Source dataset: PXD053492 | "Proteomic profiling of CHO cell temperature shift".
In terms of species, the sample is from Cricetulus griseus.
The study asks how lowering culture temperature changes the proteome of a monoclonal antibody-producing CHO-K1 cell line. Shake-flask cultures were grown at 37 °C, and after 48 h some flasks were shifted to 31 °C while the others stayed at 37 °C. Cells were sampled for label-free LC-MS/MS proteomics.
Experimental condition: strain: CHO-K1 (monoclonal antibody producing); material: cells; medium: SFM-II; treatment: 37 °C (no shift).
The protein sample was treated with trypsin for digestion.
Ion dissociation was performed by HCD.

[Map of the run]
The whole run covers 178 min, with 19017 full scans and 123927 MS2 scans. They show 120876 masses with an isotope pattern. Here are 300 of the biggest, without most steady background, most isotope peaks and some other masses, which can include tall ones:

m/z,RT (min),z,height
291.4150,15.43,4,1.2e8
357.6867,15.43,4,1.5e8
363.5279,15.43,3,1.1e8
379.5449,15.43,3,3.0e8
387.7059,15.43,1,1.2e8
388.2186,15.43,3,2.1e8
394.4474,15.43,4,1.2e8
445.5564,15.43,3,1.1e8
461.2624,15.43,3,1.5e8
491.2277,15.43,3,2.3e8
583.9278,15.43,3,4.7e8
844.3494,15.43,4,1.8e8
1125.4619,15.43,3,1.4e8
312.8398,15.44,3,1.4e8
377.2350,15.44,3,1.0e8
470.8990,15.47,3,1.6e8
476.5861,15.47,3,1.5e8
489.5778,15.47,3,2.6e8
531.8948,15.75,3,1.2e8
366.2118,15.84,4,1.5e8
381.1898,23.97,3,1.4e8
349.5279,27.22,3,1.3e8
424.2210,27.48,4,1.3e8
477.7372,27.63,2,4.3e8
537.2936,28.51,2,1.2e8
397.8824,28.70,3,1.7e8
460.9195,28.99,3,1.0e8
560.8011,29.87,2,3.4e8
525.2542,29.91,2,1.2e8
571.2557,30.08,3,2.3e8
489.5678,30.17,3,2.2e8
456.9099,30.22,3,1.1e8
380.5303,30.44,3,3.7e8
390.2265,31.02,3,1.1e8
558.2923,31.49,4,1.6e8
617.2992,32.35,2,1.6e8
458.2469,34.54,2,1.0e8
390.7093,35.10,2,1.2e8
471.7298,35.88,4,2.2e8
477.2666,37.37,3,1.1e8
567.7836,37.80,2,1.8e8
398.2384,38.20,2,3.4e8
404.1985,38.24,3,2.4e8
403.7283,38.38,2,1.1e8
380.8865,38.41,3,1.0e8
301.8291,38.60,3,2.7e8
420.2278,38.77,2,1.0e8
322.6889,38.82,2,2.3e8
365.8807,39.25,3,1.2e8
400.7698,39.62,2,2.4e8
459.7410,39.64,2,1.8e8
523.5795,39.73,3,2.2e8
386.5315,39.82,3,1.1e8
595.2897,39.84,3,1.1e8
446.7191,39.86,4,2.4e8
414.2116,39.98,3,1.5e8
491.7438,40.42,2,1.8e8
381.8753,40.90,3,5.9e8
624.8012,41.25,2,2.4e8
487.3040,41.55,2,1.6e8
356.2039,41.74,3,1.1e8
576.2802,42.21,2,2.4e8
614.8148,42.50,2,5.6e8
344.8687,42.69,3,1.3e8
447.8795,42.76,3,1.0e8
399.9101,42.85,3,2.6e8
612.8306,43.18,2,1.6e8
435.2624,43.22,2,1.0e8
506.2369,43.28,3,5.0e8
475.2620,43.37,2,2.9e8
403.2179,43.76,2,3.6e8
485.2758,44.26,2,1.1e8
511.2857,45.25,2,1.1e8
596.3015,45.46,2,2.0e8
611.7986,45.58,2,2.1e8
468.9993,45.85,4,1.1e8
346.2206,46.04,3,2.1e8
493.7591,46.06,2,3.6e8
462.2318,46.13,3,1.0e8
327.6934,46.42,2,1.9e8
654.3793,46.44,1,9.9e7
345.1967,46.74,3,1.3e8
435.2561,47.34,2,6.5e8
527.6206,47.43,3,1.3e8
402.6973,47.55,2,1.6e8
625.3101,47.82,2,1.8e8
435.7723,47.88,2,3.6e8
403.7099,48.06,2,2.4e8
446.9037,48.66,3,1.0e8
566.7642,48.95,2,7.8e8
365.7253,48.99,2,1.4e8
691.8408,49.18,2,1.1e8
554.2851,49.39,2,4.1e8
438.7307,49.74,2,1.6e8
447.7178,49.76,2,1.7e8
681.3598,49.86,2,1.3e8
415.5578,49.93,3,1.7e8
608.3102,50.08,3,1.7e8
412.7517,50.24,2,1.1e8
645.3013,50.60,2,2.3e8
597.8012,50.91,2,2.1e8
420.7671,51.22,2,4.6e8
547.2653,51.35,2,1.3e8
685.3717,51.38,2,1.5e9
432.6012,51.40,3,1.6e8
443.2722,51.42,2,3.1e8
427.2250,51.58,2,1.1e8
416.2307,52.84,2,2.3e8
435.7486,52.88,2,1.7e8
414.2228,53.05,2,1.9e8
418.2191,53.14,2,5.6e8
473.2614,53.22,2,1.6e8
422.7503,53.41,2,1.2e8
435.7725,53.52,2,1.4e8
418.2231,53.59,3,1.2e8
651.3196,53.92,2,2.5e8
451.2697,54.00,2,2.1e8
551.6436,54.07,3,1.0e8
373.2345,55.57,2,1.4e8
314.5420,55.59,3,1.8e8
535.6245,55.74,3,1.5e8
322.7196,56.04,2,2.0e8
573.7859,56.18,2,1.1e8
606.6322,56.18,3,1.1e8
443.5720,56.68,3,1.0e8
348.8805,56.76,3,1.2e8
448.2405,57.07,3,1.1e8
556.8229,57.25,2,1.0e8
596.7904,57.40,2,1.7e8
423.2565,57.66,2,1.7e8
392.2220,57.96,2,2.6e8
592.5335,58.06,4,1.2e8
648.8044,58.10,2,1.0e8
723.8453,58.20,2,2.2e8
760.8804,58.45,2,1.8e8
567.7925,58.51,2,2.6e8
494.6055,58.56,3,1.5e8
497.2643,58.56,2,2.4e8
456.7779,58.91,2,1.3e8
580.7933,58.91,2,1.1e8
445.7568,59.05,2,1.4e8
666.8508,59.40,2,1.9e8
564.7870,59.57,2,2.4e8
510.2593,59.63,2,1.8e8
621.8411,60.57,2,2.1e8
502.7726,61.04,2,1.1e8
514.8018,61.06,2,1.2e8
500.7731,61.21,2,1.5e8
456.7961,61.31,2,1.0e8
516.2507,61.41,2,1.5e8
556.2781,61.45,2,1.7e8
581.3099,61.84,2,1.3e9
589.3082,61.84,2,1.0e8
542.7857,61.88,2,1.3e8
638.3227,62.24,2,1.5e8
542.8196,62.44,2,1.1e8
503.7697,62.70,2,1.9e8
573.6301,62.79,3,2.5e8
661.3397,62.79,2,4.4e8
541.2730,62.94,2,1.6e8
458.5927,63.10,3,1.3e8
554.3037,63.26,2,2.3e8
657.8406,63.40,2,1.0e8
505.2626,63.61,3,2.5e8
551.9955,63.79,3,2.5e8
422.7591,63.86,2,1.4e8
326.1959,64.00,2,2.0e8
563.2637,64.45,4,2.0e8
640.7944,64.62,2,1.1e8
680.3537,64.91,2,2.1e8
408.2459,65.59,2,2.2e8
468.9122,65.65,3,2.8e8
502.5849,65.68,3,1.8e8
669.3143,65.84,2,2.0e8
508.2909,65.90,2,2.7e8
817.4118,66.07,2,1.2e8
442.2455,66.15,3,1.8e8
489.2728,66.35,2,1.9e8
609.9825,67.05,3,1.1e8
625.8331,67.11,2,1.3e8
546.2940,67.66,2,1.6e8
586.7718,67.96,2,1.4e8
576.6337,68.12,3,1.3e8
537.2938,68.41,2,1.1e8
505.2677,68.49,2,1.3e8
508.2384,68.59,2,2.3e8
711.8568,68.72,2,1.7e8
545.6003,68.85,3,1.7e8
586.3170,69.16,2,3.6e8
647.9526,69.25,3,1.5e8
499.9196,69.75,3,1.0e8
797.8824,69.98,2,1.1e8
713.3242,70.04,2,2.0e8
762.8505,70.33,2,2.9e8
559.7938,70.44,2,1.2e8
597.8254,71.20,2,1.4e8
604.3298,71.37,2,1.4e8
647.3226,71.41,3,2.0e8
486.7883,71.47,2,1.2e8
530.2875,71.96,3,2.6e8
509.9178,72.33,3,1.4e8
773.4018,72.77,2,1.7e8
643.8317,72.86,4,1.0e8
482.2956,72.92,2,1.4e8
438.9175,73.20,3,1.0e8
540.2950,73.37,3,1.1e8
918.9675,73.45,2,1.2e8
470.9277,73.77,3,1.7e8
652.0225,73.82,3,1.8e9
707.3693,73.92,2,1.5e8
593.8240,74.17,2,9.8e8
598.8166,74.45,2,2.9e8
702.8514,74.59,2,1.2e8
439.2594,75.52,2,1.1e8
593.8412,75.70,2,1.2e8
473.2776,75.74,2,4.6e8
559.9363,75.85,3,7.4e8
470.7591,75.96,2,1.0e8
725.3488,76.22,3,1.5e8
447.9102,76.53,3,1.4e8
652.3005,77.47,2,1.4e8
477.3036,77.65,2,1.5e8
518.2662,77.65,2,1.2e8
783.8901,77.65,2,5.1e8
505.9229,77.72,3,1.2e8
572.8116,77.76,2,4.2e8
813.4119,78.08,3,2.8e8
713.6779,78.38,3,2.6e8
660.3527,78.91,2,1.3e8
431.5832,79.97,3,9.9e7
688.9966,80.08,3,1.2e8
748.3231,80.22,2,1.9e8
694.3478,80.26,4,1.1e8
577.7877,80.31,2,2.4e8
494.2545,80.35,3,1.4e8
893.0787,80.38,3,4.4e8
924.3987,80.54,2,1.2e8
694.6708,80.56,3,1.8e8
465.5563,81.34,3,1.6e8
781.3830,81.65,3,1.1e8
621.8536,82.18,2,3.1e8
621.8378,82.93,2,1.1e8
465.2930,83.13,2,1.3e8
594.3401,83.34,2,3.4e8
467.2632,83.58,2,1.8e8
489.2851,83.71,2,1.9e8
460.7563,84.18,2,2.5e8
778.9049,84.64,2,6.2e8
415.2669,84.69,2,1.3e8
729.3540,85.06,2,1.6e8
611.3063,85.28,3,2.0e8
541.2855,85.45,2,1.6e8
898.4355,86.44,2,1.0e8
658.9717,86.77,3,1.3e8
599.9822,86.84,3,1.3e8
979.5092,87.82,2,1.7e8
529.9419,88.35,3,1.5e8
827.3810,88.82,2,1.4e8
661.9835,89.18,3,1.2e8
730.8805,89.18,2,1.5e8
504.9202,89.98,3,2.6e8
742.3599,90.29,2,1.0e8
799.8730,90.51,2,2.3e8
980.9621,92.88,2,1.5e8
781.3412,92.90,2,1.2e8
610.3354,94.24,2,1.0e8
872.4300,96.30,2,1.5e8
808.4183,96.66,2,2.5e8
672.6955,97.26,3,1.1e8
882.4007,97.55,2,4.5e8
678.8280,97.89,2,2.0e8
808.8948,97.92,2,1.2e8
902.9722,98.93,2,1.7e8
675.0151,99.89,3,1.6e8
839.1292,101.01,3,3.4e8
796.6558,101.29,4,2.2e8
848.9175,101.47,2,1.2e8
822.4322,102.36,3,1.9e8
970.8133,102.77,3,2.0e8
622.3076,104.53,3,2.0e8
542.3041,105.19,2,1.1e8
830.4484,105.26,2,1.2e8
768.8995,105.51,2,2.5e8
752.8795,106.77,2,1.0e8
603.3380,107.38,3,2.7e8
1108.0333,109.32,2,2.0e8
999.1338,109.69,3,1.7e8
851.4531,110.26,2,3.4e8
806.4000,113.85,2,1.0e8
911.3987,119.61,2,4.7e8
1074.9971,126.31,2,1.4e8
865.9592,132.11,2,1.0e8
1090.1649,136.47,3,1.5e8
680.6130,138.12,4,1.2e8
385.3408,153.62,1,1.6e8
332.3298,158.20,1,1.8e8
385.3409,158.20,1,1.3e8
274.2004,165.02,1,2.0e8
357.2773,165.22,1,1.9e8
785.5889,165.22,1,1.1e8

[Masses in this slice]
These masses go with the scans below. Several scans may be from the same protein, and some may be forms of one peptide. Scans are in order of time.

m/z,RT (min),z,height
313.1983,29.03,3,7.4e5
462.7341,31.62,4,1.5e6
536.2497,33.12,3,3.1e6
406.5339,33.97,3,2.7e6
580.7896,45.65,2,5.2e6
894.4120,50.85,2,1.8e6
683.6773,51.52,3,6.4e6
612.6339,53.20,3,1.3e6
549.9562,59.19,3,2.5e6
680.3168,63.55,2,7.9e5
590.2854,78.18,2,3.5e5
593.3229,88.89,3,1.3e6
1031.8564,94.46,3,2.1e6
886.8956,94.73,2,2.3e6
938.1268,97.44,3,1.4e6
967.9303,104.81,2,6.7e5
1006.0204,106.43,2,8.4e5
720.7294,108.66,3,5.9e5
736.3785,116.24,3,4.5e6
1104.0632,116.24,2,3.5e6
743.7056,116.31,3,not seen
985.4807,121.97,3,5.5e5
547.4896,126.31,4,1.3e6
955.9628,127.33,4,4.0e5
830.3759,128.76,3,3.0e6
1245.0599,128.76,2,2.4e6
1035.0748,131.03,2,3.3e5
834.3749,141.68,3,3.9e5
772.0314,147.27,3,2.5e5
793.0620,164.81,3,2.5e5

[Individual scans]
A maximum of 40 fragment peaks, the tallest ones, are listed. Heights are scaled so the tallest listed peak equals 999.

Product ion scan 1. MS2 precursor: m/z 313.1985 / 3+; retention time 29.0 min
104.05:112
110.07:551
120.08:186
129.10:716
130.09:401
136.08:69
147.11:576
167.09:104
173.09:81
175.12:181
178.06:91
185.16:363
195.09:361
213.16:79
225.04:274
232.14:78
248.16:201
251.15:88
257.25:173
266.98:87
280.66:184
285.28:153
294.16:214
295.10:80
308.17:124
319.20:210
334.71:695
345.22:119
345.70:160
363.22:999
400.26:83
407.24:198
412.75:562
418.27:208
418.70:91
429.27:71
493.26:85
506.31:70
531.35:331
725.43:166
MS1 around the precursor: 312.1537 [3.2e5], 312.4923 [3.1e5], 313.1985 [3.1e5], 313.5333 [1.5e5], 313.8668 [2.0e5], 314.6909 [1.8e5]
What each peak is: y7++ at 363.22, y1-H2O+ at 129.10, y6++ at 334.71, y1+ at 147.11, y8++ at 412.75, Imm-H at 110.07, y1-NH3+ at 130.09, a2+ at 185.16, internal GH at 195.09, y5+ at 531.35, internal VGH at 294.16, y3+ at 319.20, y4+ at 418.27, y2+ at 248.16, b4+ at 407.24, y7+ at 725.43, internal GHL at 308.17, internal GH-CO at 167.09, internal HL at 251.15, internal AT at 173.09, b2+ at 213.16
Best hit: IVGHLVATK - very strong, 99%
Protein: Neuroblastoma-amplified sequence isoform X1 (Nbas, A0A9J7G9A5)

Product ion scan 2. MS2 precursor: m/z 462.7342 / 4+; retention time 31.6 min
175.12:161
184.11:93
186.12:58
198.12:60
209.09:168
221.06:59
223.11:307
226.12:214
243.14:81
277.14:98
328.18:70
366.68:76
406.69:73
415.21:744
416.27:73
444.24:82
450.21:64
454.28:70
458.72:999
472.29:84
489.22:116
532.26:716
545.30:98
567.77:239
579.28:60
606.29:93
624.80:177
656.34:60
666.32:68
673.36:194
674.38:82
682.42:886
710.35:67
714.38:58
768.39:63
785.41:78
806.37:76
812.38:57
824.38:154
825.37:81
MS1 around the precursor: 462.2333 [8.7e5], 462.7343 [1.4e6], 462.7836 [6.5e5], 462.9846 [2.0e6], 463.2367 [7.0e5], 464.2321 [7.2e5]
What each peak is: y8++ at 458.72, y7++ at 415.21, y9++ at 532.26, y10++ at 567.77, y11++ at 624.80, y1+ at 175.12, y4+ at 489.22, y7+++ at 277.14, b7+ at 785.41, y6++ at 366.68, y7-NH3++ at 406.69, y8-NH3++ at 450.21, b7-NH3+ at 768.39, b6+ at 714.38, y7-NH3+ at 812.38
Best hit: LKQTENAFSPSRPGC(+57.02)R - very strong, 99%
Protein: Caldesmon 1 (A0A8C2M0J2)

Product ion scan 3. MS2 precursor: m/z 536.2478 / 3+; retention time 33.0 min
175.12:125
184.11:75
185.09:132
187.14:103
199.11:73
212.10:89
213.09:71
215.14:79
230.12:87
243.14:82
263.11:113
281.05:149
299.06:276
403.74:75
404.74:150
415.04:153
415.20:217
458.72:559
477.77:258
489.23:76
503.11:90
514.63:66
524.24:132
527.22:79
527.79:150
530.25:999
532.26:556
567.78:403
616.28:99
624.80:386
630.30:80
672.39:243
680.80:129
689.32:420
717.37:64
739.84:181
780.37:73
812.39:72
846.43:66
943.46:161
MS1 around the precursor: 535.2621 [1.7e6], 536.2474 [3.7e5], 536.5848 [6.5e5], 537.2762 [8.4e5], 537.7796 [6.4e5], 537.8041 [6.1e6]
Against scan 2, this peptide measures about 241.19 Da lighter. The peaks in common include that scan's y1+, y7++, y8++, y9++, y10++ and y11++.
What each peak is: prec-H2O+++ at 530.25, y8++ at 458.72, y9++ at 532.26, y12++ at 689.32, y10++ at 567.78, y11++ at 624.80, y7++ at 415.20, y13++ at 739.84, internal SP at 185.09, y12-NH3++ at 680.80, y1+ at 175.12, y11-NH3++ at 616.28, b2-H2O+ at 212.10, b2+ at 230.12, b2-NH3+ at 213.09
Best hit: QTENAFSPSRPGC(+57.02)R - very strong, 99%
Protein: Caldesmon 1 (A0A8C2M0J2)

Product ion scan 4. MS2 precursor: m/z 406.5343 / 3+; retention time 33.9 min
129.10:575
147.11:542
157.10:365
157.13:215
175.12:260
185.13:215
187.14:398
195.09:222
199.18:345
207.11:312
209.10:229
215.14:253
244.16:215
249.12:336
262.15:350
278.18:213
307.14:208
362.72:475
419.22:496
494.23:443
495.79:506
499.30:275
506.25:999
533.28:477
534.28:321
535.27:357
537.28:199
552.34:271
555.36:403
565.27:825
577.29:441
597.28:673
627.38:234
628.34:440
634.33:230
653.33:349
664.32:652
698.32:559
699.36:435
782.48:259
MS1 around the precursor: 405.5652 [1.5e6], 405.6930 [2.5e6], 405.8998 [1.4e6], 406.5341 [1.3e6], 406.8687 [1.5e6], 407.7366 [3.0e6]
What each peak is: y6+ at 506.25, b6+ at 565.27, y1-H2O+ at 129.10, y1+ at 147.11, y5+ at 419.22, b5+ at 494.23, y7+ at 653.33, b2+ at 195.09, a6+ at 537.28
Best hit: HGIEGAFSGSGAK - very strong, 99%
Protein: Cytosolic non-specific dipeptidase (Cndp2, G3I692)

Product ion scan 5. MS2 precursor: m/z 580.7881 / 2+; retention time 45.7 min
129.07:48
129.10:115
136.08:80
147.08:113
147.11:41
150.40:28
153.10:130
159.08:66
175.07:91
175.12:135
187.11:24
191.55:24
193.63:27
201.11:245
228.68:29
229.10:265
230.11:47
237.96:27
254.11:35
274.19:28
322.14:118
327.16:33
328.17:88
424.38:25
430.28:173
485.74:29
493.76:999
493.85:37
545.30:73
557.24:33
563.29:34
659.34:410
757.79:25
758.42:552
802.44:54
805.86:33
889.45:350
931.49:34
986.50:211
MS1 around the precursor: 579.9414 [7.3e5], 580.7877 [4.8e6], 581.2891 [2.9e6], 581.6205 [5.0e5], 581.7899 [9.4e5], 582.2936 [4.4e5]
What each peak is: y9++ at 493.76, y7+ at 758.42, y6+ at 659.34, y8+ at 889.45, internal PM at 229.10, internal PM-CO at 201.11, y9+ at 986.50, y4+ at 430.28, y1+ at 175.12, a2+ at 147.08, b2+ at 175.07, internal PMV at 328.17, y5+ at 545.30, b3-H2O+ at 254.11, y2+ at 274.19
Best hit: SSPMVNDGVVR - very strong, 99%
Protein: G-rich sequence factor 1 (Grsf1, A0A8C2MPR8)

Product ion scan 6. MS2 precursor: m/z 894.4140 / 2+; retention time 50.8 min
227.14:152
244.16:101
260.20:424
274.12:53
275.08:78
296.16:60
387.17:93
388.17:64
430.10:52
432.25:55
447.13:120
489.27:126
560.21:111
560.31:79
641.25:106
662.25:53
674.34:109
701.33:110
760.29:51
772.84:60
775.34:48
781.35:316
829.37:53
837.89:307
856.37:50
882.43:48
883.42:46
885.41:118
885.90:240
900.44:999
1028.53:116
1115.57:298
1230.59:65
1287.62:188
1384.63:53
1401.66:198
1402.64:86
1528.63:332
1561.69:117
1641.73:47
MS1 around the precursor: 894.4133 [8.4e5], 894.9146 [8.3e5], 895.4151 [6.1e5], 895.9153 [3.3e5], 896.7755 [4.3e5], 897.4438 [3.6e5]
What each peak is: y9+ at 900.44, y2+ at 260.20, b15+ at 1528.63, y15++ at 781.35, y16++ at 837.89, y11+ at 1115.57, prec-NH3++ at 885.90, y14+ at 1401.66, y13+ at 1287.62, b2+ at 227.14, y5+ at 489.27, internal C(+57.02)NGD at 447.13, prec-H2O++ at 885.41, y15+ at 1561.69, y10+ at 1028.53, y14++ at 701.33, y7+ at 674.34, b3+ at 387.17, y6+ at 560.31, internal C(+57.02)N at 275.08, y12+ at 1230.59, internal LC(+57.02)N at 388.17, y15-NH3++ at 772.84, y4+ at 432.25, y16-NH3++ at 829.37, y14-NH3+ at 1384.63, internal LC(+57.02) at 274.12, b7+ at 760.29, y9-H2O+ at 882.43, b16+ at 1641.73, y9-NH3+ at 883.42
Best hit: (+42.01)-ALC(+57.02)NGDSKPENAGGDLK - very strong, 99%
Protein: GMP synthase [glutamine-hydrolyzing] (H671_1g3024, A0A061IIS2)

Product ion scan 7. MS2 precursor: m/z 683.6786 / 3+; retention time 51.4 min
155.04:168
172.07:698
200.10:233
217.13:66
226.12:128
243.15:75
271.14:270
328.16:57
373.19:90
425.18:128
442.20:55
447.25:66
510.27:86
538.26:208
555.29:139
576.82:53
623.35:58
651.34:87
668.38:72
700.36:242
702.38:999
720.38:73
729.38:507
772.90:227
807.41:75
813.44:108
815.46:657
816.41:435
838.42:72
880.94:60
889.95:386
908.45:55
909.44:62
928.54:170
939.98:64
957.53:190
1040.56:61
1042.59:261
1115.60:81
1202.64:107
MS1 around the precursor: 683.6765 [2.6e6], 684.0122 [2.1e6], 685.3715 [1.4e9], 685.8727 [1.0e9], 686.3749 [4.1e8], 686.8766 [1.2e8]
What each peak is: b2+ at 172.07, y15++ at 729.38, y17++ at 816.41, y18++ at 889.95, b3+ at 271.14, y16++ at 772.90, y9+ at 957.53, b2-NH3+ at 155.04, y12+ at 1202.64, y11+ at 1115.60, y17-H2O++ at 807.41, a3+ at 243.15, y15-H2O++ at 720.38, y10-H2O+ at 1040.56, y18-H2O++ at 880.94
Best hit: GNVFSSPSASGTPNKETAGLK - strong, 90%
Protein: Caldesmon 1 (A0A8C2M0J2)

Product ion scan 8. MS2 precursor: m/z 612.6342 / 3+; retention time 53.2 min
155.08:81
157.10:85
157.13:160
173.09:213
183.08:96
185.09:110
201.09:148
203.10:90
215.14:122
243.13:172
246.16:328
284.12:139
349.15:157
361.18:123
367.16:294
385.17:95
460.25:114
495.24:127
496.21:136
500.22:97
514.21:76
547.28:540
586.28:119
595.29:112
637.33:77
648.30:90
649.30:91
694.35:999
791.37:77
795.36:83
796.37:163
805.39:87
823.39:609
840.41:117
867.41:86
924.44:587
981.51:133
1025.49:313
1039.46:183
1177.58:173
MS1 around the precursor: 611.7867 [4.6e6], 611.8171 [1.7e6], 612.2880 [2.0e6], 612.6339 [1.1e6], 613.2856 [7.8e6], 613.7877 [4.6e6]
What each peak is: b9-H2O+ at 924.44, y3-NH3++ at 173.09, y11+ at 1177.58, b8-NH3+ at 796.37, y15++ at 840.41, b2+ at 157.10, y5+ at 637.33
Best hit: GVVDC(+57.02)KPGEASVFQQSK - weak, 60%
Protein: Exocyst complex component 2 (Exoc2, G3GWX0), if the peptide is right
Looks chimeric with: EATTEFSVDAR [z=2] - b2+ at 201.09, y2+ at 246.16, y3+ at 361.18, y4+ at 460.25, y5+ at 547.28, y6+ at 694.35, y7+ at 823.39, y9+ at 1025.49

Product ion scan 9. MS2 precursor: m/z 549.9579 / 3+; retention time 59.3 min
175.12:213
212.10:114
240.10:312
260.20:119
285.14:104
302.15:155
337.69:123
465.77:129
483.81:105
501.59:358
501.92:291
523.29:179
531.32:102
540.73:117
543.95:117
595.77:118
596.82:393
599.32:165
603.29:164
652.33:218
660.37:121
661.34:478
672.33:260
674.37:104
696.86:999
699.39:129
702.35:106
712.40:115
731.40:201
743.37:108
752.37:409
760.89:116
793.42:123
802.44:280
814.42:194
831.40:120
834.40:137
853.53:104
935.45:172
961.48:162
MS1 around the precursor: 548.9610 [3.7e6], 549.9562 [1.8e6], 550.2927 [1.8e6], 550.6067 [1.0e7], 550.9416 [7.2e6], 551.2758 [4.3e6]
What each peak is: y9++ at 523.29, b5+ at 603.29, b5++ at 302.15, b7+ at 831.40, y2+ at 260.20, b10++ at 595.77, prec-H2O+++ at 543.95, b6+ at 702.35
Best hit: PGRYEVEETEVVIK - moderate, 70% or RQVQSLTC(+57.02)EVDALK isolated at M+1 - very weak, 5%
Protein: Caldesmon 1 (A0A8C2M0J2), if the peptide is right

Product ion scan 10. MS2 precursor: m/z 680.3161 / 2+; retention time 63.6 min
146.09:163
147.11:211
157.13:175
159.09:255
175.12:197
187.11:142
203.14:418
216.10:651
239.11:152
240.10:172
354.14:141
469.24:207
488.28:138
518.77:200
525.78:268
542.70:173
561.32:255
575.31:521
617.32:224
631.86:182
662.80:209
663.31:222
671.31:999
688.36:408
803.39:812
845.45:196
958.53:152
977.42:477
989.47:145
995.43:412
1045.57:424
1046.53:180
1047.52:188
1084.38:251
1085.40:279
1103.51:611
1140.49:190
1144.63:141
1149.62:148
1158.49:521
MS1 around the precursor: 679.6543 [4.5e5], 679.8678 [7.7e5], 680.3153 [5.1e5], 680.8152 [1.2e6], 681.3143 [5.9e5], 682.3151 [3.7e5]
What each peak is: prec-H2O++ at 671.31, y7+ at 803.39, y10+ at 1103.51, y6+ at 688.36, Imm-W at 159.09, y5+ at 617.32, y1+ at 175.12, b2-NH3+ at 240.10, b2-H2O+ at 239.11, y8+ at 989.47, b4-NH3+ at 354.14, y4+ at 488.28
Best hit: QQGGWDAEELAR - very strong, 99%
Protein: Neuroblastoma-amplified sequence isoform X1 (Nbas, A0A9J7G9A5)

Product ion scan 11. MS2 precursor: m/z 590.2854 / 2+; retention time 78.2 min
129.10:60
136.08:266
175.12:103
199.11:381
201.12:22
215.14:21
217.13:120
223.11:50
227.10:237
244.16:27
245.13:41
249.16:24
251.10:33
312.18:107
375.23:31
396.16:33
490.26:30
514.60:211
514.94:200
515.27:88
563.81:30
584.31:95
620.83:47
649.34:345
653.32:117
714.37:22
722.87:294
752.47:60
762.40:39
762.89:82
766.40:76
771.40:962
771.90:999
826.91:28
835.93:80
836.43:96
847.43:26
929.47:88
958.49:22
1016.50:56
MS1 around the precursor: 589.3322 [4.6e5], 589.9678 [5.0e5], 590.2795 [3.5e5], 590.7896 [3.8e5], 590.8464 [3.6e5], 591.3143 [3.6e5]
What each peak is: Imm-Y at 136.08, y5+ at 653.32, y1+ at 175.12, y7+ at 929.47, y6+ at 766.40, y8+ at 1016.50, a2+ at 223.11, y2-NH3+ at 245.13, b3-H2O+ at 396.16, b2+ at 251.10, y3+ at 375.23, y4+ at 490.26
Best hit: YSYLYDLSR - very strong, 99%
Protein: Neuroblastoma-amplified sequence isoform X1 (Nbas, A0A9J7G9A5)

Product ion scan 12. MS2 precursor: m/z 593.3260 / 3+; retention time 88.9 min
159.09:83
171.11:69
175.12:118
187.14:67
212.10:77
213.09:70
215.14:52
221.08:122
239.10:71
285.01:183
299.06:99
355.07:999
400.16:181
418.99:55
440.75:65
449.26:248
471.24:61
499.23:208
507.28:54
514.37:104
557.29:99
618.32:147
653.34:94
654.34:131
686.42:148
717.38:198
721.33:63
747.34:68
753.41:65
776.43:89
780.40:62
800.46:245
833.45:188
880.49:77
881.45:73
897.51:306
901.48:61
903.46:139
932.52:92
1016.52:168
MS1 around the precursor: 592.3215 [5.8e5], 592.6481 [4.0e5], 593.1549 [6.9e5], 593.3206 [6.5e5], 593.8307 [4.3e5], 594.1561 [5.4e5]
What each peak is: y8+ at 897.51, y8++ at 449.26, y7+ at 800.46, b4+ at 499.23, b3+ at 400.16, y6+ at 686.42, y1+ at 175.12, y4+ at 514.37, y8-NH3+ at 880.49, b8+ at 881.45, y8-NH3++ at 440.75, b7+ at 780.40, a4+ at 471.24
Best hit: FDHVPLATPNGDILIR - very strong, 99%
Protein: ATP-binding cassette sub-family D member 3 (Abcd3, A0A8C2MV85)

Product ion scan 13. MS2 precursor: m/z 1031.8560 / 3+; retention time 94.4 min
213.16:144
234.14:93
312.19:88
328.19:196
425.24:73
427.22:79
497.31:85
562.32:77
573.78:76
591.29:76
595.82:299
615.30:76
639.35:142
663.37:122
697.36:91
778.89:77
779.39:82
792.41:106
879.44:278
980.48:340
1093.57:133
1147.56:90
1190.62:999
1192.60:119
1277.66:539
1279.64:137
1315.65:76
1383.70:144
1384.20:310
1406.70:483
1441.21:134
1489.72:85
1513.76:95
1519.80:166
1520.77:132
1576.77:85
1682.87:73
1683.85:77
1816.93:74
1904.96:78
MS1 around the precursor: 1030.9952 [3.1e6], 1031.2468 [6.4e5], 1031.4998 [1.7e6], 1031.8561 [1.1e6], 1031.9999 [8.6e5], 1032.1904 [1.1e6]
What each peak is: y11+ at 1190.62, y12+ at 1277.66, y13+ at 1406.70, y9+ at 980.48, y26++ isotope at 1384.20, y11++ at 595.82, y8+ at 879.44, b3+ at 328.19, y14+ at 1519.80, y26++ at 1383.70, b2+ at 213.16, y27++ at 1441.21, y10+ at 1093.57, y6+ at 663.37, b12-NH3+ at 1192.60, y7+ at 792.41, y2+ at 234.14, b14-H2O++ at 697.36, internal PIT at 312.19, internal PITGK at 497.31, b15-NH3++ at 779.39, internal DPIT at 427.22, y5+ at 562.32, b15-H2O++ at 778.89, b17+ at 1816.93, b4+ at 425.24
Best hit: VIDPITGKPC(+57.02)AGTTYLESPLTSETTNLSK - very strong, 99%
Protein: Small ribosomal subunit protein uS17m (Mrps17, G3I2M4)

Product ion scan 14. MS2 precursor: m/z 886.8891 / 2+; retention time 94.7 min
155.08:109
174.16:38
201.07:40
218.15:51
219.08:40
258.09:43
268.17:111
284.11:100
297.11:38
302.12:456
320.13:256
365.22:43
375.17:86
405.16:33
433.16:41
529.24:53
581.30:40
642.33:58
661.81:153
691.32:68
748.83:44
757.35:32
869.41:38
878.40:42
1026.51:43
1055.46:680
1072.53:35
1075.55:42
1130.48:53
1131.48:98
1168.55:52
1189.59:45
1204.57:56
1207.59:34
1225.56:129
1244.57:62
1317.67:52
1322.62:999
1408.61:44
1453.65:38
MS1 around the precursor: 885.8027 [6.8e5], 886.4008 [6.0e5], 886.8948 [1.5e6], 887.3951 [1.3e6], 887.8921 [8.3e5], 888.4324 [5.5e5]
What each peak is: y9+ at 1131.48, y11++ at 691.32, y10+ at 1244.57, b5+ at 642.33, b4+ at 529.24, y2+ at 218.15, b11+ at 1408.61, y12++ at 748.83, y3+ at 365.22, prec-NH3++ at 878.40, b6+ at 757.35
Best hit: LYDHIDFN(+0.98)MEEFAK - moderate, 65%
Protein: Cytosolic non-specific dipeptidase (Cndp2, G3I692), if the peptide is right

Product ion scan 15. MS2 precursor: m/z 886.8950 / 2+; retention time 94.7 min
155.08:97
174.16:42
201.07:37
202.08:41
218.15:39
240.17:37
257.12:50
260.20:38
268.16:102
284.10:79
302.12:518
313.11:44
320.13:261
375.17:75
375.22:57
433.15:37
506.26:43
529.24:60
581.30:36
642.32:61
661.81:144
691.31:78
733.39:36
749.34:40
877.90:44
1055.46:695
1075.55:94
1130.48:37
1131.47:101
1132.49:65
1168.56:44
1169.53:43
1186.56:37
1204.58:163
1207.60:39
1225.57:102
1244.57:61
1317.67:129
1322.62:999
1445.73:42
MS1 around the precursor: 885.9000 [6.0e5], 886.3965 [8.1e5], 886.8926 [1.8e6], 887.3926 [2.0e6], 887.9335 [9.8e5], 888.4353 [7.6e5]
What each peak is: y9+ at 1131.47, y11++ at 691.31, b9-H2O+ at 1132.49, y10+ at 1244.57, b5+ at 642.32, b4+ at 529.24, prec-H2O++ at 877.90, y2+ at 218.15
Best hit: LYDHIDFN(+0.98)MEEFAK - very weak, 30%
Protein: Cytosolic non-specific dipeptidase (Cndp2, G3I692), if the peptide is right

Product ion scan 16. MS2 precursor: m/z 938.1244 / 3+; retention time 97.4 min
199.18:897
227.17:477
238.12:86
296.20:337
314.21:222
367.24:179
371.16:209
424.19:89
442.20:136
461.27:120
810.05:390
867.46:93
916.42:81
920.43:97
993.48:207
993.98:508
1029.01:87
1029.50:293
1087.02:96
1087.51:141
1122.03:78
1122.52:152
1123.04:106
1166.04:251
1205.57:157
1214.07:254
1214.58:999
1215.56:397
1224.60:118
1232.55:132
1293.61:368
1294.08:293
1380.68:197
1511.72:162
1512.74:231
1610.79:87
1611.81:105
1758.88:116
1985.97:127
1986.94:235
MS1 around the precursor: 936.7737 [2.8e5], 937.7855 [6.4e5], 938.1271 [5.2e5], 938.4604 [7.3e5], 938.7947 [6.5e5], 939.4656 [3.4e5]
What each peak is: a2+ at 199.18, b2+ at 227.17, b3-H2O+ at 296.20, b3+ at 314.21, y20++ at 1205.57, b17+ at 1985.97
Best hit: LLSSEMSSLITM(+15.99)QFTWNAPRPC(+57.02)PK isolated at M+2 - very weak, 30% or LLSSEM(+15.99)SSLITMQFTWNAPRPC(+57.02)PK isolated at M+2 - very weak, 20%
Protein: NudC domain-containing protein 2 (H671_xg20422, A0A061HV80), if the peptide is right

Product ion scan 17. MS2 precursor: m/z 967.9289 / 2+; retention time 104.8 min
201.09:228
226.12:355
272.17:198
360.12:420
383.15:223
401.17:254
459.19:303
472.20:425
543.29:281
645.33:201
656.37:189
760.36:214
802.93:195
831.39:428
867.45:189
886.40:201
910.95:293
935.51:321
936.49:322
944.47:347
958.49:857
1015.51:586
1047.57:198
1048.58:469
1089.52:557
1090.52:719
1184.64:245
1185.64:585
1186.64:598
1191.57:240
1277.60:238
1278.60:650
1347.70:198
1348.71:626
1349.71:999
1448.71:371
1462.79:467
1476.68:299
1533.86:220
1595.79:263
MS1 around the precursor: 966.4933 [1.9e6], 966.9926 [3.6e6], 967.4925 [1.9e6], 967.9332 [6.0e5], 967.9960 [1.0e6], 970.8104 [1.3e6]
What each peak is: y11+ at 1015.51, y9+ at 831.39, b3+ at 360.12, y10+ at 944.47, b4+ at 459.19, y15+ at 1476.68, y8+ at 760.36, y7+ at 645.33, y2+ at 272.17
Best hit: (+42.01)-MEGVDC(+57.02)SVALADSAAGSPR - strong, 90%
Protein: Tubulin-specific chaperone C (Tbcc, A0A3L7IKZ1)
Looks chimeric with: EAEAAIYHLQLFEELR [z=2] - b2+ at 201.09, b4+ at 401.17, b5+ at 472.20, y8+ at 1047.57, y9+ at 1184.64, y10+ at 1347.70

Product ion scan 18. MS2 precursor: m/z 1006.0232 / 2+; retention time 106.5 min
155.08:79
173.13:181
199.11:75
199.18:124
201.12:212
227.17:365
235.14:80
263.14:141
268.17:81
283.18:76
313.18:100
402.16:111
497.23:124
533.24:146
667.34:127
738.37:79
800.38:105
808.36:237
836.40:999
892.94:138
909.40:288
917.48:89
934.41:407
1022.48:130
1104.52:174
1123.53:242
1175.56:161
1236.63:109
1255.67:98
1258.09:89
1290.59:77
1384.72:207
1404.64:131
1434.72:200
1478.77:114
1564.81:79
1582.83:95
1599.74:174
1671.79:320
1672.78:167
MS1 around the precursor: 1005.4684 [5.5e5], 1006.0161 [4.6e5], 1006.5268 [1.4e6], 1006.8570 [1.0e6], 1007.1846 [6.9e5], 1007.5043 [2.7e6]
What each peak is: y16++ at 836.40, y8+ at 934.41, b2+ at 227.17, y16+ at 1671.79, internal VT at 201.12, internal VT-CO at 173.13, y10+ at 1104.52, y11+ at 1175.56, y17++ at 892.94, y13+ at 1404.64, internal PGIND at 497.23, a2+ at 199.18, internal IPG at 268.17, internal PG at 155.08, y12+ at 1290.59
Best hit: ILIPGINDAVAPVTEEECK - strong, 90%
Protein: Cytosolic non-specific dipeptidase (Cndp2, G3I692)

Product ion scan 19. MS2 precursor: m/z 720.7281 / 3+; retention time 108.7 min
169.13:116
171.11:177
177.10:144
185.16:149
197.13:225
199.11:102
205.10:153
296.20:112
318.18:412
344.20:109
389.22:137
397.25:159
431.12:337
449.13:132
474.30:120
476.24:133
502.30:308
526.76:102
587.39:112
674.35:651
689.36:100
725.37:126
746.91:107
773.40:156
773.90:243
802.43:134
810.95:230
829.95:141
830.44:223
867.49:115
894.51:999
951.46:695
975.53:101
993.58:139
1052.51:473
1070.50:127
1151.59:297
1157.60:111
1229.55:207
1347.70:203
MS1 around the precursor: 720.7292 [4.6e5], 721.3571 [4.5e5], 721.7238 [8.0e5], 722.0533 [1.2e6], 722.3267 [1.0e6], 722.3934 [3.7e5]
What each peak is: y9+ at 951.46, y13++ at 674.35, y10+ at 1052.51, b3+ at 318.18, b5+ at 502.30, y11+ at 1151.59, y15++ isotope at 773.90, internal PV at 197.13, y13+ at 1347.70, internal PT-CO at 171.11, internal TPVV at 397.25, y15++ at 773.40, b2+ at 205.10, a2+ at 177.10, y16++ at 829.95, y9++ at 476.24, y7+ at 725.37, a5+ at 474.30, internal PV-CO at 169.13, internal PVV at 296.20, internal PT at 199.11, y10++ at 526.76
Best hit: GFLLALPTPVVTPEAAAEAHR - strong, 90%
Protein: Phosphatidylinositol 3-kinase regulatory subunit beta-like protein (H671_1g2632, A0A061INF3)

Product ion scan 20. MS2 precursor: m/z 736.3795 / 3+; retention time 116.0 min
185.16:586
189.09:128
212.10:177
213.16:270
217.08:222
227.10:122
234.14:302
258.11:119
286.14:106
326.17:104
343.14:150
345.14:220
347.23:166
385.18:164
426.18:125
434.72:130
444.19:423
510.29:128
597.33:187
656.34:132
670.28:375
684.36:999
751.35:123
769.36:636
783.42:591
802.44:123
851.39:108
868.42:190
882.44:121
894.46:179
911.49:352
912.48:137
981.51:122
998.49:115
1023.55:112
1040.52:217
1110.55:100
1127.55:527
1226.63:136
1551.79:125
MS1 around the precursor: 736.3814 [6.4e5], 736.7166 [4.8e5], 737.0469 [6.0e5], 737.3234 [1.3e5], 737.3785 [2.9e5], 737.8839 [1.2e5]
What each peak is: y6+ at 684.36, y7+ at 783.42, a2+ at 185.16, y10+ at 1127.55, internal PNMT at 444.19, internal PNMTPE at 670.28, y8+ at 911.49, y2+ at 234.14, b2+ at 213.16, internal SE at 217.08, internal SEQ at 345.14, y9+ at 1040.52, y5+ at 597.33, y8-NH3+ at 894.46, internal PN at 212.10, y3+ at 347.23, internal PNM at 343.14, y11+ at 1226.63, b6+ at 656.34, internal SE-CO at 189.09, y4+ at 510.29, y14+ at 1551.79, internal PE at 227.10, b9+ at 981.51, b8+ at 882.44, internal EQ at 258.11, internal PEV at 326.17, y10-NH3+ at 1110.55
Best hit: LVPNMTPEVVSEQVSSYLSK - very strong, 99%
Protein: Cytosolic non-specific dipeptidase (Cndp2, G3I692)

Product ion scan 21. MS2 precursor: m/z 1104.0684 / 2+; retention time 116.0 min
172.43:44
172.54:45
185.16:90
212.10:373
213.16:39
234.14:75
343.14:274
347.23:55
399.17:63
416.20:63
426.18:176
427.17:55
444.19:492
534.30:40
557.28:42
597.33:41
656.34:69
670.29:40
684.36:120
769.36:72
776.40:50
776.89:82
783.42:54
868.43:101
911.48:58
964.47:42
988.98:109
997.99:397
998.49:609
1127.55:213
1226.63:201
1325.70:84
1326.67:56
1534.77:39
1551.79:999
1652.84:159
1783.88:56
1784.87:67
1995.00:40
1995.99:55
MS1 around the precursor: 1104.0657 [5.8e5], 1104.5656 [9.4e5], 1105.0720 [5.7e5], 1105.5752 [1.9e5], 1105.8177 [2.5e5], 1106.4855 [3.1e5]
The same neutral mass as scan 20, at another charge and at about the same time. Recurring here: scan 20's y3+, y5+, y6+, y7+, y8+, y10+, y11+ and y14+.
What each peak is: y14+ at 1551.79, y18++ isotope at 998.49, internal PNMT at 444.19, y18++ at 997.99, internal PN at 212.10, internal PNM at 343.14, y10+ at 1127.55, y11+ at 1226.63, y15+ at 1652.84, y6+ at 684.36, y18-H2O++ at 988.98, a2+ at 185.16, y12+ at 1325.70, y2+ at 234.14, b6+ at 656.34, y16+ isotope at 1784.87, y8+ at 911.48, y16+ at 1783.88, y3+ at 347.23, y7+ at 783.42, y14++ at 776.40, y5+ at 597.33, b2+ at 213.16, y14-NH3+ at 1534.77
Best hit: LVPNMTPEVVSEQVSSYLSK - very strong, 99%
Protein: Cytosolic non-specific dipeptidase (Cndp2, G3I692)

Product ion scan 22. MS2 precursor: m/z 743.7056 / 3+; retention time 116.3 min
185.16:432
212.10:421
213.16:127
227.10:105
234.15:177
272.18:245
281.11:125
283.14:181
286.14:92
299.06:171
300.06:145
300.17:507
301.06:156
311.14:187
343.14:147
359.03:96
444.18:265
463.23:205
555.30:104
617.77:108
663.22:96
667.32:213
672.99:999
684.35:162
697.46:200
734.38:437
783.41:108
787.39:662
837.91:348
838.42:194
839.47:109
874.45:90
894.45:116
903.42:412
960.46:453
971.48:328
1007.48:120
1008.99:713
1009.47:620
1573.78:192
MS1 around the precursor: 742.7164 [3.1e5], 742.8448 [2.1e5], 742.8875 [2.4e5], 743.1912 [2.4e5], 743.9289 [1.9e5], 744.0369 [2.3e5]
What each peak is: y18+++ at 672.99, y18++ at 1008.99, y14++ at 787.39, y17++ at 960.46, a2+ at 185.16, y16++ at 903.42, y15++ at 837.91, y6-NH3+ at 667.32, y14+ at 1573.78, y2+ at 234.15, y6+ at 684.35, internal PNM at 343.14, b2+ at 213.16, y8-NH3+ at 894.45, y7+ at 783.41, b5+ at 555.30
Best hit: LVPNMTPEVVSEQVSSYLSK with a sodium ion in place of a proton (+21.982 Da); the site is not settled - weak, 40%
Protein: Cytosolic non-specific dipeptidase (Cndp2, G3I692), if the peptide is right

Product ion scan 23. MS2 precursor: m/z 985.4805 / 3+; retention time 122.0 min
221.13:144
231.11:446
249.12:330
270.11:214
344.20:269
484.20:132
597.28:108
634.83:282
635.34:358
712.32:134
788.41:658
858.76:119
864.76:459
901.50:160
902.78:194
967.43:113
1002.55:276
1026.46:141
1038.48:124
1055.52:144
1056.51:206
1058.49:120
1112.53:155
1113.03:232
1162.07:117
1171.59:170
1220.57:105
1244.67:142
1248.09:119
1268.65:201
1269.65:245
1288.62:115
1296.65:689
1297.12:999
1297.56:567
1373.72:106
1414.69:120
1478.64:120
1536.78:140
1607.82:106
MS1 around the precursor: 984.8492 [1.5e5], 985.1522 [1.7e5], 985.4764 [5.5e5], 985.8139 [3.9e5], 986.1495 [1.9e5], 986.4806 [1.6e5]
What each peak is: y7+ at 788.41, b2-H2O+ at 231.11, b2+ at 249.12, y9+ at 1002.55, b3-H2O+ at 344.20, y19++ isotope at 1113.03, internal PGD at 270.11, y8+ at 901.50, y19++ at 1112.53, a2+ at 221.13, y11+ at 1244.67, y13+ at 1536.78, y22++ at 1248.09, y20++ at 1162.07, y12+ at 1373.72, y14+ at 1607.82
Best hit: FTLPGDVDIDC(+57.02)IAYEELTLPDKETAK isolated at M+1 - strong, 90%
Protein: Neuroblastoma-amplified sequence isoform X1 (Nbas, A0A9J7G9A5)

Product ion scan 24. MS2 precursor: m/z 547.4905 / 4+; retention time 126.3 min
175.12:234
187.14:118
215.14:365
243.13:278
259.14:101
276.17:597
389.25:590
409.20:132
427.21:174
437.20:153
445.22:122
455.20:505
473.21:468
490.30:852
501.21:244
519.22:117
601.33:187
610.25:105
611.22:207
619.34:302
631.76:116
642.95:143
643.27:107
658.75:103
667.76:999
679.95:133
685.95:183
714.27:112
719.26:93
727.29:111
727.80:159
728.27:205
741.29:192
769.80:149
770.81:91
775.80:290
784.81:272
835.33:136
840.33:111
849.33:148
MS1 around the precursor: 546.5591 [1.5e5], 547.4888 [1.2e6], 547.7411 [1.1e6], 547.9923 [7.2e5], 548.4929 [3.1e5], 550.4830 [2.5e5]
What each peak is: nothing assigned
Best hit: no peptide assigned

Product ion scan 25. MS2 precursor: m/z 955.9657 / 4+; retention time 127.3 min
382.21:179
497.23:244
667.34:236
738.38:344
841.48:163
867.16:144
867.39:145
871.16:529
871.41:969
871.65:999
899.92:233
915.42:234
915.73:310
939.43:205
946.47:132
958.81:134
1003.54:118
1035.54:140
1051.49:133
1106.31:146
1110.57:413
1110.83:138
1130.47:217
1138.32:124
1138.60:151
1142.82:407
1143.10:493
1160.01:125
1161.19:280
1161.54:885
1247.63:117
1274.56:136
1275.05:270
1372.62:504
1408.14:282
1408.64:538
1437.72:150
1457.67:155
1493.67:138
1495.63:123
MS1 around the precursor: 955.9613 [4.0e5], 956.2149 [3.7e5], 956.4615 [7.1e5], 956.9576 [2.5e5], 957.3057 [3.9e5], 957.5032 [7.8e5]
What each peak is: y30++++ 2nd isotope at 871.65, y30++++ isotope at 871.41, y30+++ isotope at 1161.54, y23++ isotope at 1408.64, y30++++ at 871.16, y22++ at 1372.62, y23++ at 1408.14, y30+++ at 1161.19, y20++ isotope at 1275.05, y22+++ at 915.42, y9+ at 1130.47, y24++ at 1457.67, y20++ at 1274.56, y12+ at 1495.63
Best hit: ILIPGINDAVAPVTEEEC(+57.02)KLYDHIDFNMEEFAK - weak, 60%
Protein: Cytosolic non-specific dipeptidase (Cndp2, G3I692), if the peptide is right

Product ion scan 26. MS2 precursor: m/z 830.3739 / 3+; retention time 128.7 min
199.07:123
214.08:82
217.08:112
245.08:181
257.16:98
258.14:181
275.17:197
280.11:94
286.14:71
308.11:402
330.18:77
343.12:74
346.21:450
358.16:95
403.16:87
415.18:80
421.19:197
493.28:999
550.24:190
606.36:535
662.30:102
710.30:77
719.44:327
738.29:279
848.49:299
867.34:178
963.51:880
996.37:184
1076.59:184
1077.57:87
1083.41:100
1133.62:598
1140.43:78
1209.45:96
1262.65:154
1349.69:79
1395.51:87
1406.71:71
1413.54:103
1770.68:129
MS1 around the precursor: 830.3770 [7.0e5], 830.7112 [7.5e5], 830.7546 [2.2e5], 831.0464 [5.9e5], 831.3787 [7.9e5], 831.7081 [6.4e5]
What each peak is: y4+ at 493.28, y8+ at 963.51, y10+ at 1133.62, y5+ at 606.36, y3+ at 346.21, b2+ at 308.11, y6+ at 719.44, y7+ at 848.49, b6+ at 738.29, y2+ at 275.17, b3+ at 421.19, b4+ at 550.24, b8+ at 996.37, y9+ at 1076.59, internal DE at 245.08, y2-NH3+ at 258.14, b7+ at 867.34, y11+ at 1262.65, b16+ at 1770.68, internal ES-H2O at 199.07, internal ES at 217.08, b13+ at 1413.54, b9+ at 1083.41, y2-H2O+ at 257.16, b11-H2O+ at 1209.45, internal LDE at 358.16, a2+ at 280.11, internal C(+57.02)LE at 403.16, b13-H2O+ at 1395.51, internal EGLD at 415.18, y12+ at 1349.69, b10+ at 1140.43, a6+ at 710.30, internal GLD at 286.14, y13+ at 1406.71
Best hit: FC(+57.02)LEGMEESGSEGLDELIFAQK - very strong, 99%
Protein: Cytosolic non-specific dipeptidase (Cndp2, G3I692)

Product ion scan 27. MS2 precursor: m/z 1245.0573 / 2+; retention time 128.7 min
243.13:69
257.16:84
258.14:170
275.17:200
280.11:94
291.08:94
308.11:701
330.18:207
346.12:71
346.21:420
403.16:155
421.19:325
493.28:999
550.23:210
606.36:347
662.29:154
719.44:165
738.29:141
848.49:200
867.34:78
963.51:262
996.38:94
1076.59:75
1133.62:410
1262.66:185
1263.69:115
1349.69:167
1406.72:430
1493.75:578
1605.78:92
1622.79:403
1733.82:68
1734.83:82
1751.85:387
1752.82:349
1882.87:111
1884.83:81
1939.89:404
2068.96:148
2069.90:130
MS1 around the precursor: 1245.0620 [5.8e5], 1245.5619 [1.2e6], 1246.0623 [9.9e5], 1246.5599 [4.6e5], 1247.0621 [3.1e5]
The same neutral mass as scan 26, in a different charge state and at about the same time. Shared peaks include scan 26's y6+, y7+, y8+, y9+, y10+, y11+, y12+ and y13+.
What each peak is: y4+ at 493.28, b2+ at 308.11, y14+ at 1493.75, y13+ at 1406.72, y3+ at 346.21, y10+ at 1133.62, y18+ at 1939.89, y15+ at 1622.79, y5+ at 606.36, b3+ at 421.19, y8+ at 963.51, b4+ at 550.23, y7+ at 848.49, y2+ at 275.17, y11+ at 1262.66, y2-NH3+ at 258.14, y12+ at 1349.69, y6+ at 719.44, internal C(+57.02)LE at 403.16, b6+ at 738.29, y17+ at 1882.87, b8+ at 996.38, a2+ at 280.11, y2-H2O+ at 257.16, y16-H2O+ isotope at 1734.83, b7+ at 867.34, y9+ at 1076.59, internal EES at 346.12, internal LE at 243.13, y16-H2O+ at 1733.82
Best hit: FC(+57.02)LEGMEESGSEGLDELIFAQK - very strong, 99%
Protein: Cytosolic non-specific dipeptidase (Cndp2, G3I692)

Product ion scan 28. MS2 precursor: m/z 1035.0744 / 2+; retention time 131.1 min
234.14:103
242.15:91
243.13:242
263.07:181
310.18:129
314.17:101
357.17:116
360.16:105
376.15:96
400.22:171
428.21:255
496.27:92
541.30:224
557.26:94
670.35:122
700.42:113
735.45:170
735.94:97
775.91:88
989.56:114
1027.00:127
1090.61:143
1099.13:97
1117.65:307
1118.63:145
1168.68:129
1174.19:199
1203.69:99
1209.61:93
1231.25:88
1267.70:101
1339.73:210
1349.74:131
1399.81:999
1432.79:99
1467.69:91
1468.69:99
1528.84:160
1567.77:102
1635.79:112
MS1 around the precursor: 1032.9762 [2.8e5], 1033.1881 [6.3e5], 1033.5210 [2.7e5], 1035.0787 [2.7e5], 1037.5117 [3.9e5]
What each peak is: y13+ at 1399.81, b5+ at 428.21, b6+ at 541.30, a5+ at 400.22, y14+ at 1528.84, y10+ at 1090.61, b7+ at 670.35, b4+ at 357.17, y9+ at 989.56, y13++ at 700.42, y2+ at 234.14, internal ALE at 314.17, y11+ at 1203.69, internal ALG at 242.15
Best hit: DALGALEPVLTSQNILSISK - strong, 90%
Protein: Neuroblastoma-amplified sequence isoform X1 (Nbas, A0A9J7G9A5)

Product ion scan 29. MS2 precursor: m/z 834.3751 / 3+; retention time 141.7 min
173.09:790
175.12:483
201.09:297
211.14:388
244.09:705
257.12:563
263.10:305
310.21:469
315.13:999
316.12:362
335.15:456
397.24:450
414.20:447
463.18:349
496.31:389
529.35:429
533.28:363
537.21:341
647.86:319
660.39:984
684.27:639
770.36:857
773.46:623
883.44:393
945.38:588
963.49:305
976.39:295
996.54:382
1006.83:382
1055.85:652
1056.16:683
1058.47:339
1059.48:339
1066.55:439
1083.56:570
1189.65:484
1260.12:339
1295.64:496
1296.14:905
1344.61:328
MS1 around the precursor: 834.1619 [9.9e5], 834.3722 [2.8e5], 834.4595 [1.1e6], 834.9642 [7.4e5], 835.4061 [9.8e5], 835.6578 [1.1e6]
What each peak is: y5+ at 684.27, y7+ at 945.38, b3+ at 257.12, y1+ at 175.12, y2+ at 335.15, y4+ at 537.21, y8+ isotope at 1059.48, y8+ at 1058.47, b12+ at 1344.61
Best hit: AQGLPWSC(+57.02)TVEDVLNFFSDC(+57.02)R - strong, 90%
Protein: a variant or close relative of G-rich sequence factor 1 (Grsf1, A0A8C2MPR8)

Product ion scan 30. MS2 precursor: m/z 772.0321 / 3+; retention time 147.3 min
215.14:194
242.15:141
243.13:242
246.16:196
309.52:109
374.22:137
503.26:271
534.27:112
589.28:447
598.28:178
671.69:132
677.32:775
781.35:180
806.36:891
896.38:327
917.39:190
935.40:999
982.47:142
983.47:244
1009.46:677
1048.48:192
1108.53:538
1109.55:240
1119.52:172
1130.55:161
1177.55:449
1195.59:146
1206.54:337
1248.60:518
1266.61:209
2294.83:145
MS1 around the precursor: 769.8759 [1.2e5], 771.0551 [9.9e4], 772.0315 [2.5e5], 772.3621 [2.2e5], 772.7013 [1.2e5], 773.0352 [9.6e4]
What each peak is: y8+ at 935.40, y7+ at 806.36, y6+ at 677.32, b8+ at 1009.46, b9+ at 1108.53, b11-H2O+ at 1248.60, b10-H2O+ at 1177.55, b10-H2O++ at 589.28, y11+ at 1206.54, b7+ at 896.38, y4+ at 503.26, internal EL at 243.13, b11+ at 1266.61, y2+ at 246.16, internal EL-CO at 215.14, y9+ at 1048.48, y8-H2O+ at 917.39, b6+ at 781.35, b10++ at 598.28, y10+ at 1119.52, y3+ at 374.22
Best hit: (+42.01)-MEELVHDLVSALEESSEQAR - very strong, 99%
Protein: G patch domain-containing protein 2 isoform X11 (Gpatch2, A0A9J7JJV2)

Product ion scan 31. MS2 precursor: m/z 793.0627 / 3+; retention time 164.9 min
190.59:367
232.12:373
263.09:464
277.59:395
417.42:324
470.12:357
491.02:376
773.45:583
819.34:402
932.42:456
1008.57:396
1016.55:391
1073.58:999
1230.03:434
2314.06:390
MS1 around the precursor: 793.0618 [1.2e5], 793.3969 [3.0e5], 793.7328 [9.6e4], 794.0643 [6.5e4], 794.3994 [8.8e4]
What each peak is: y11+ at 1073.58, y7+ at 773.45, b2+ at 263.09, b9+ at 932.42, b8+ at 819.34, y10+ at 1016.55
Best hit: MMEVAAADIQMLGGSVELVDIGK - strong, 90%
Protein: Cytosolic non-specific dipeptidase (Cndp2, G3I692)

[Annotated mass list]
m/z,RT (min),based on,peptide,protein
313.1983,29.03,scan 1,IVGHLVATK,Nbas
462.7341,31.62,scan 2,LKQTENAFSPSRPGC(+57.02)R,Caldesmon 1 (A0A8C2M0J2)
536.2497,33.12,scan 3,QTENAFSPSRPGC(+57.02)R,Caldesmon 1 (A0A8C2M0J2)
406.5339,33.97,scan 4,HGIEGAFSGSGAK,Cndp2
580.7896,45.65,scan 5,SSPMVNDGVVR,Grsf1
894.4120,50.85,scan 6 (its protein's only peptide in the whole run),(+42.01)-ALC(+57.02)NGDSKPENAGGDLK,GMP synthase [glutamine-hydrolyzing] (A0A061IIS2) (rests on one peptide)
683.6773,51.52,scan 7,GNVFSSPSASGTPNKETAGLK,Caldesmon 1 (A0A8C2M0J2)
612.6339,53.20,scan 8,GVVDC(+57.02)KPGEASVFQQSK (uncertain),"Exoc2, if the peptide is right"
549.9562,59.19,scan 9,PGRYEVEETEVVIK (uncertain),"Caldesmon 1 (A0A8C2M0J2), if the peptide is right"
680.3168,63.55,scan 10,QQGGWDAEELAR,Nbas
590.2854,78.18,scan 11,YSYLYDLSR,Nbas
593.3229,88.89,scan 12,FDHVPLATPNGDILIR,Abcd3
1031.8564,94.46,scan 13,VIDPITGKPC(+57.02)AGTTYLESPLTSETTNLSK,Mrps17
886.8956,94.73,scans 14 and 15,LYDHIDFN(+0.98)MEEFAK (uncertain),"Cndp2, if the peptide is right"
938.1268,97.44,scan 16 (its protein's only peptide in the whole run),LLSSEMSSLITM(+15.99)QFTWNAPRPC(+57.02)PK isolated at M+2 (only a guess),"NudC domain-containing protein 2 (A0A061HV80), if the peptide is right (rests on one peptide)"
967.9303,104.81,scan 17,(+42.01)-MEGVDC(+57.02)SVALADSAAGSPR,Tbcc
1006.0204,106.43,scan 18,ILIPGINDAVAPVTEEECK,Cndp2
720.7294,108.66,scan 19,GFLLALPTPVVTPEAAAEAHR,Phosphatidylinositol 3-kinase regulatory subunit beta-like protein (A0A061INF3)
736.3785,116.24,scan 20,LVPNMTPEVVSEQVSSYLSK,Cndp2
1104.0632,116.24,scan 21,LVPNMTPEVVSEQVSSYLSK,Cndp2
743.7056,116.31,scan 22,LVPNMTPEVVSEQVSSYLSK with a sodium ion in place of a proton (+21.982 Da) (unlocalised) (only a guess),"Cndp2, if the peptide is right"
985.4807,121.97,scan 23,FTLPGDVDIDC(+57.02)IAYEELTLPDKETAK isolated at M+1,Nbas
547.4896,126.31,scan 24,not assigned,-
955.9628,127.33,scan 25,ILIPGINDAVAPVTEEEC(+57.02)KLYDHIDFNMEEFAK (uncertain),"Cndp2, if the peptide is right"
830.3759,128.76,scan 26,FC(+57.02)LEGMEESGSEGLDELIFAQK,Cndp2
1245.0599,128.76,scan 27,FC(+57.02)LEGMEESGSEGLDELIFAQK,Cndp2
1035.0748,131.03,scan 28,DALGALEPVLTSQNILSISK,Nbas
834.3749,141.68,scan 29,AQGLPWSC(+57.02)TVEDVLNFFSDC(+57.02)R,a variant or close relative of Grsf1
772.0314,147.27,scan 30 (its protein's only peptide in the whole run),(+42.01)-MEELVHDLVSALEESSEQAR,Gpatch2 (rests on one peptide)
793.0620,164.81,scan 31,MMEVAAADIQMLGGSVELVDIGK,Cndp2

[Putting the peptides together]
- Scans 1, 10, 11, 23 and 28: 5 peptides of Neuroblastoma-amplified sequence isoform X1 (Nbas, A0A9J7G9A5). These scans cover residues 626-651, 1796-1815, 1974-1982 and 2301-2321 of its 2360 residues.
- Scans 2, 3 and 7: 3 peptides of Caldesmon 1 (A0A8C2M0J2). These scans cover residues 240-255 and 456-476 of its 530 residues. Scan 9 may belong here too.
- Scans 4, 18, 20, 21, 26, 27 and 31: 5 peptides of Cytosolic non-specific dipeptidase (Cndp2, G3I692). These scans cover residues 44-66, 160-181, 257-275, 317-329 and 344-363 of its 475 residues. Scans 14, 15, 22 and 25 may belong here too.
- Scans 5 and 29: 2 peptides of G-rich sequence factor 1 (Grsf1, A0A8C2MPR8) or of its close relatives.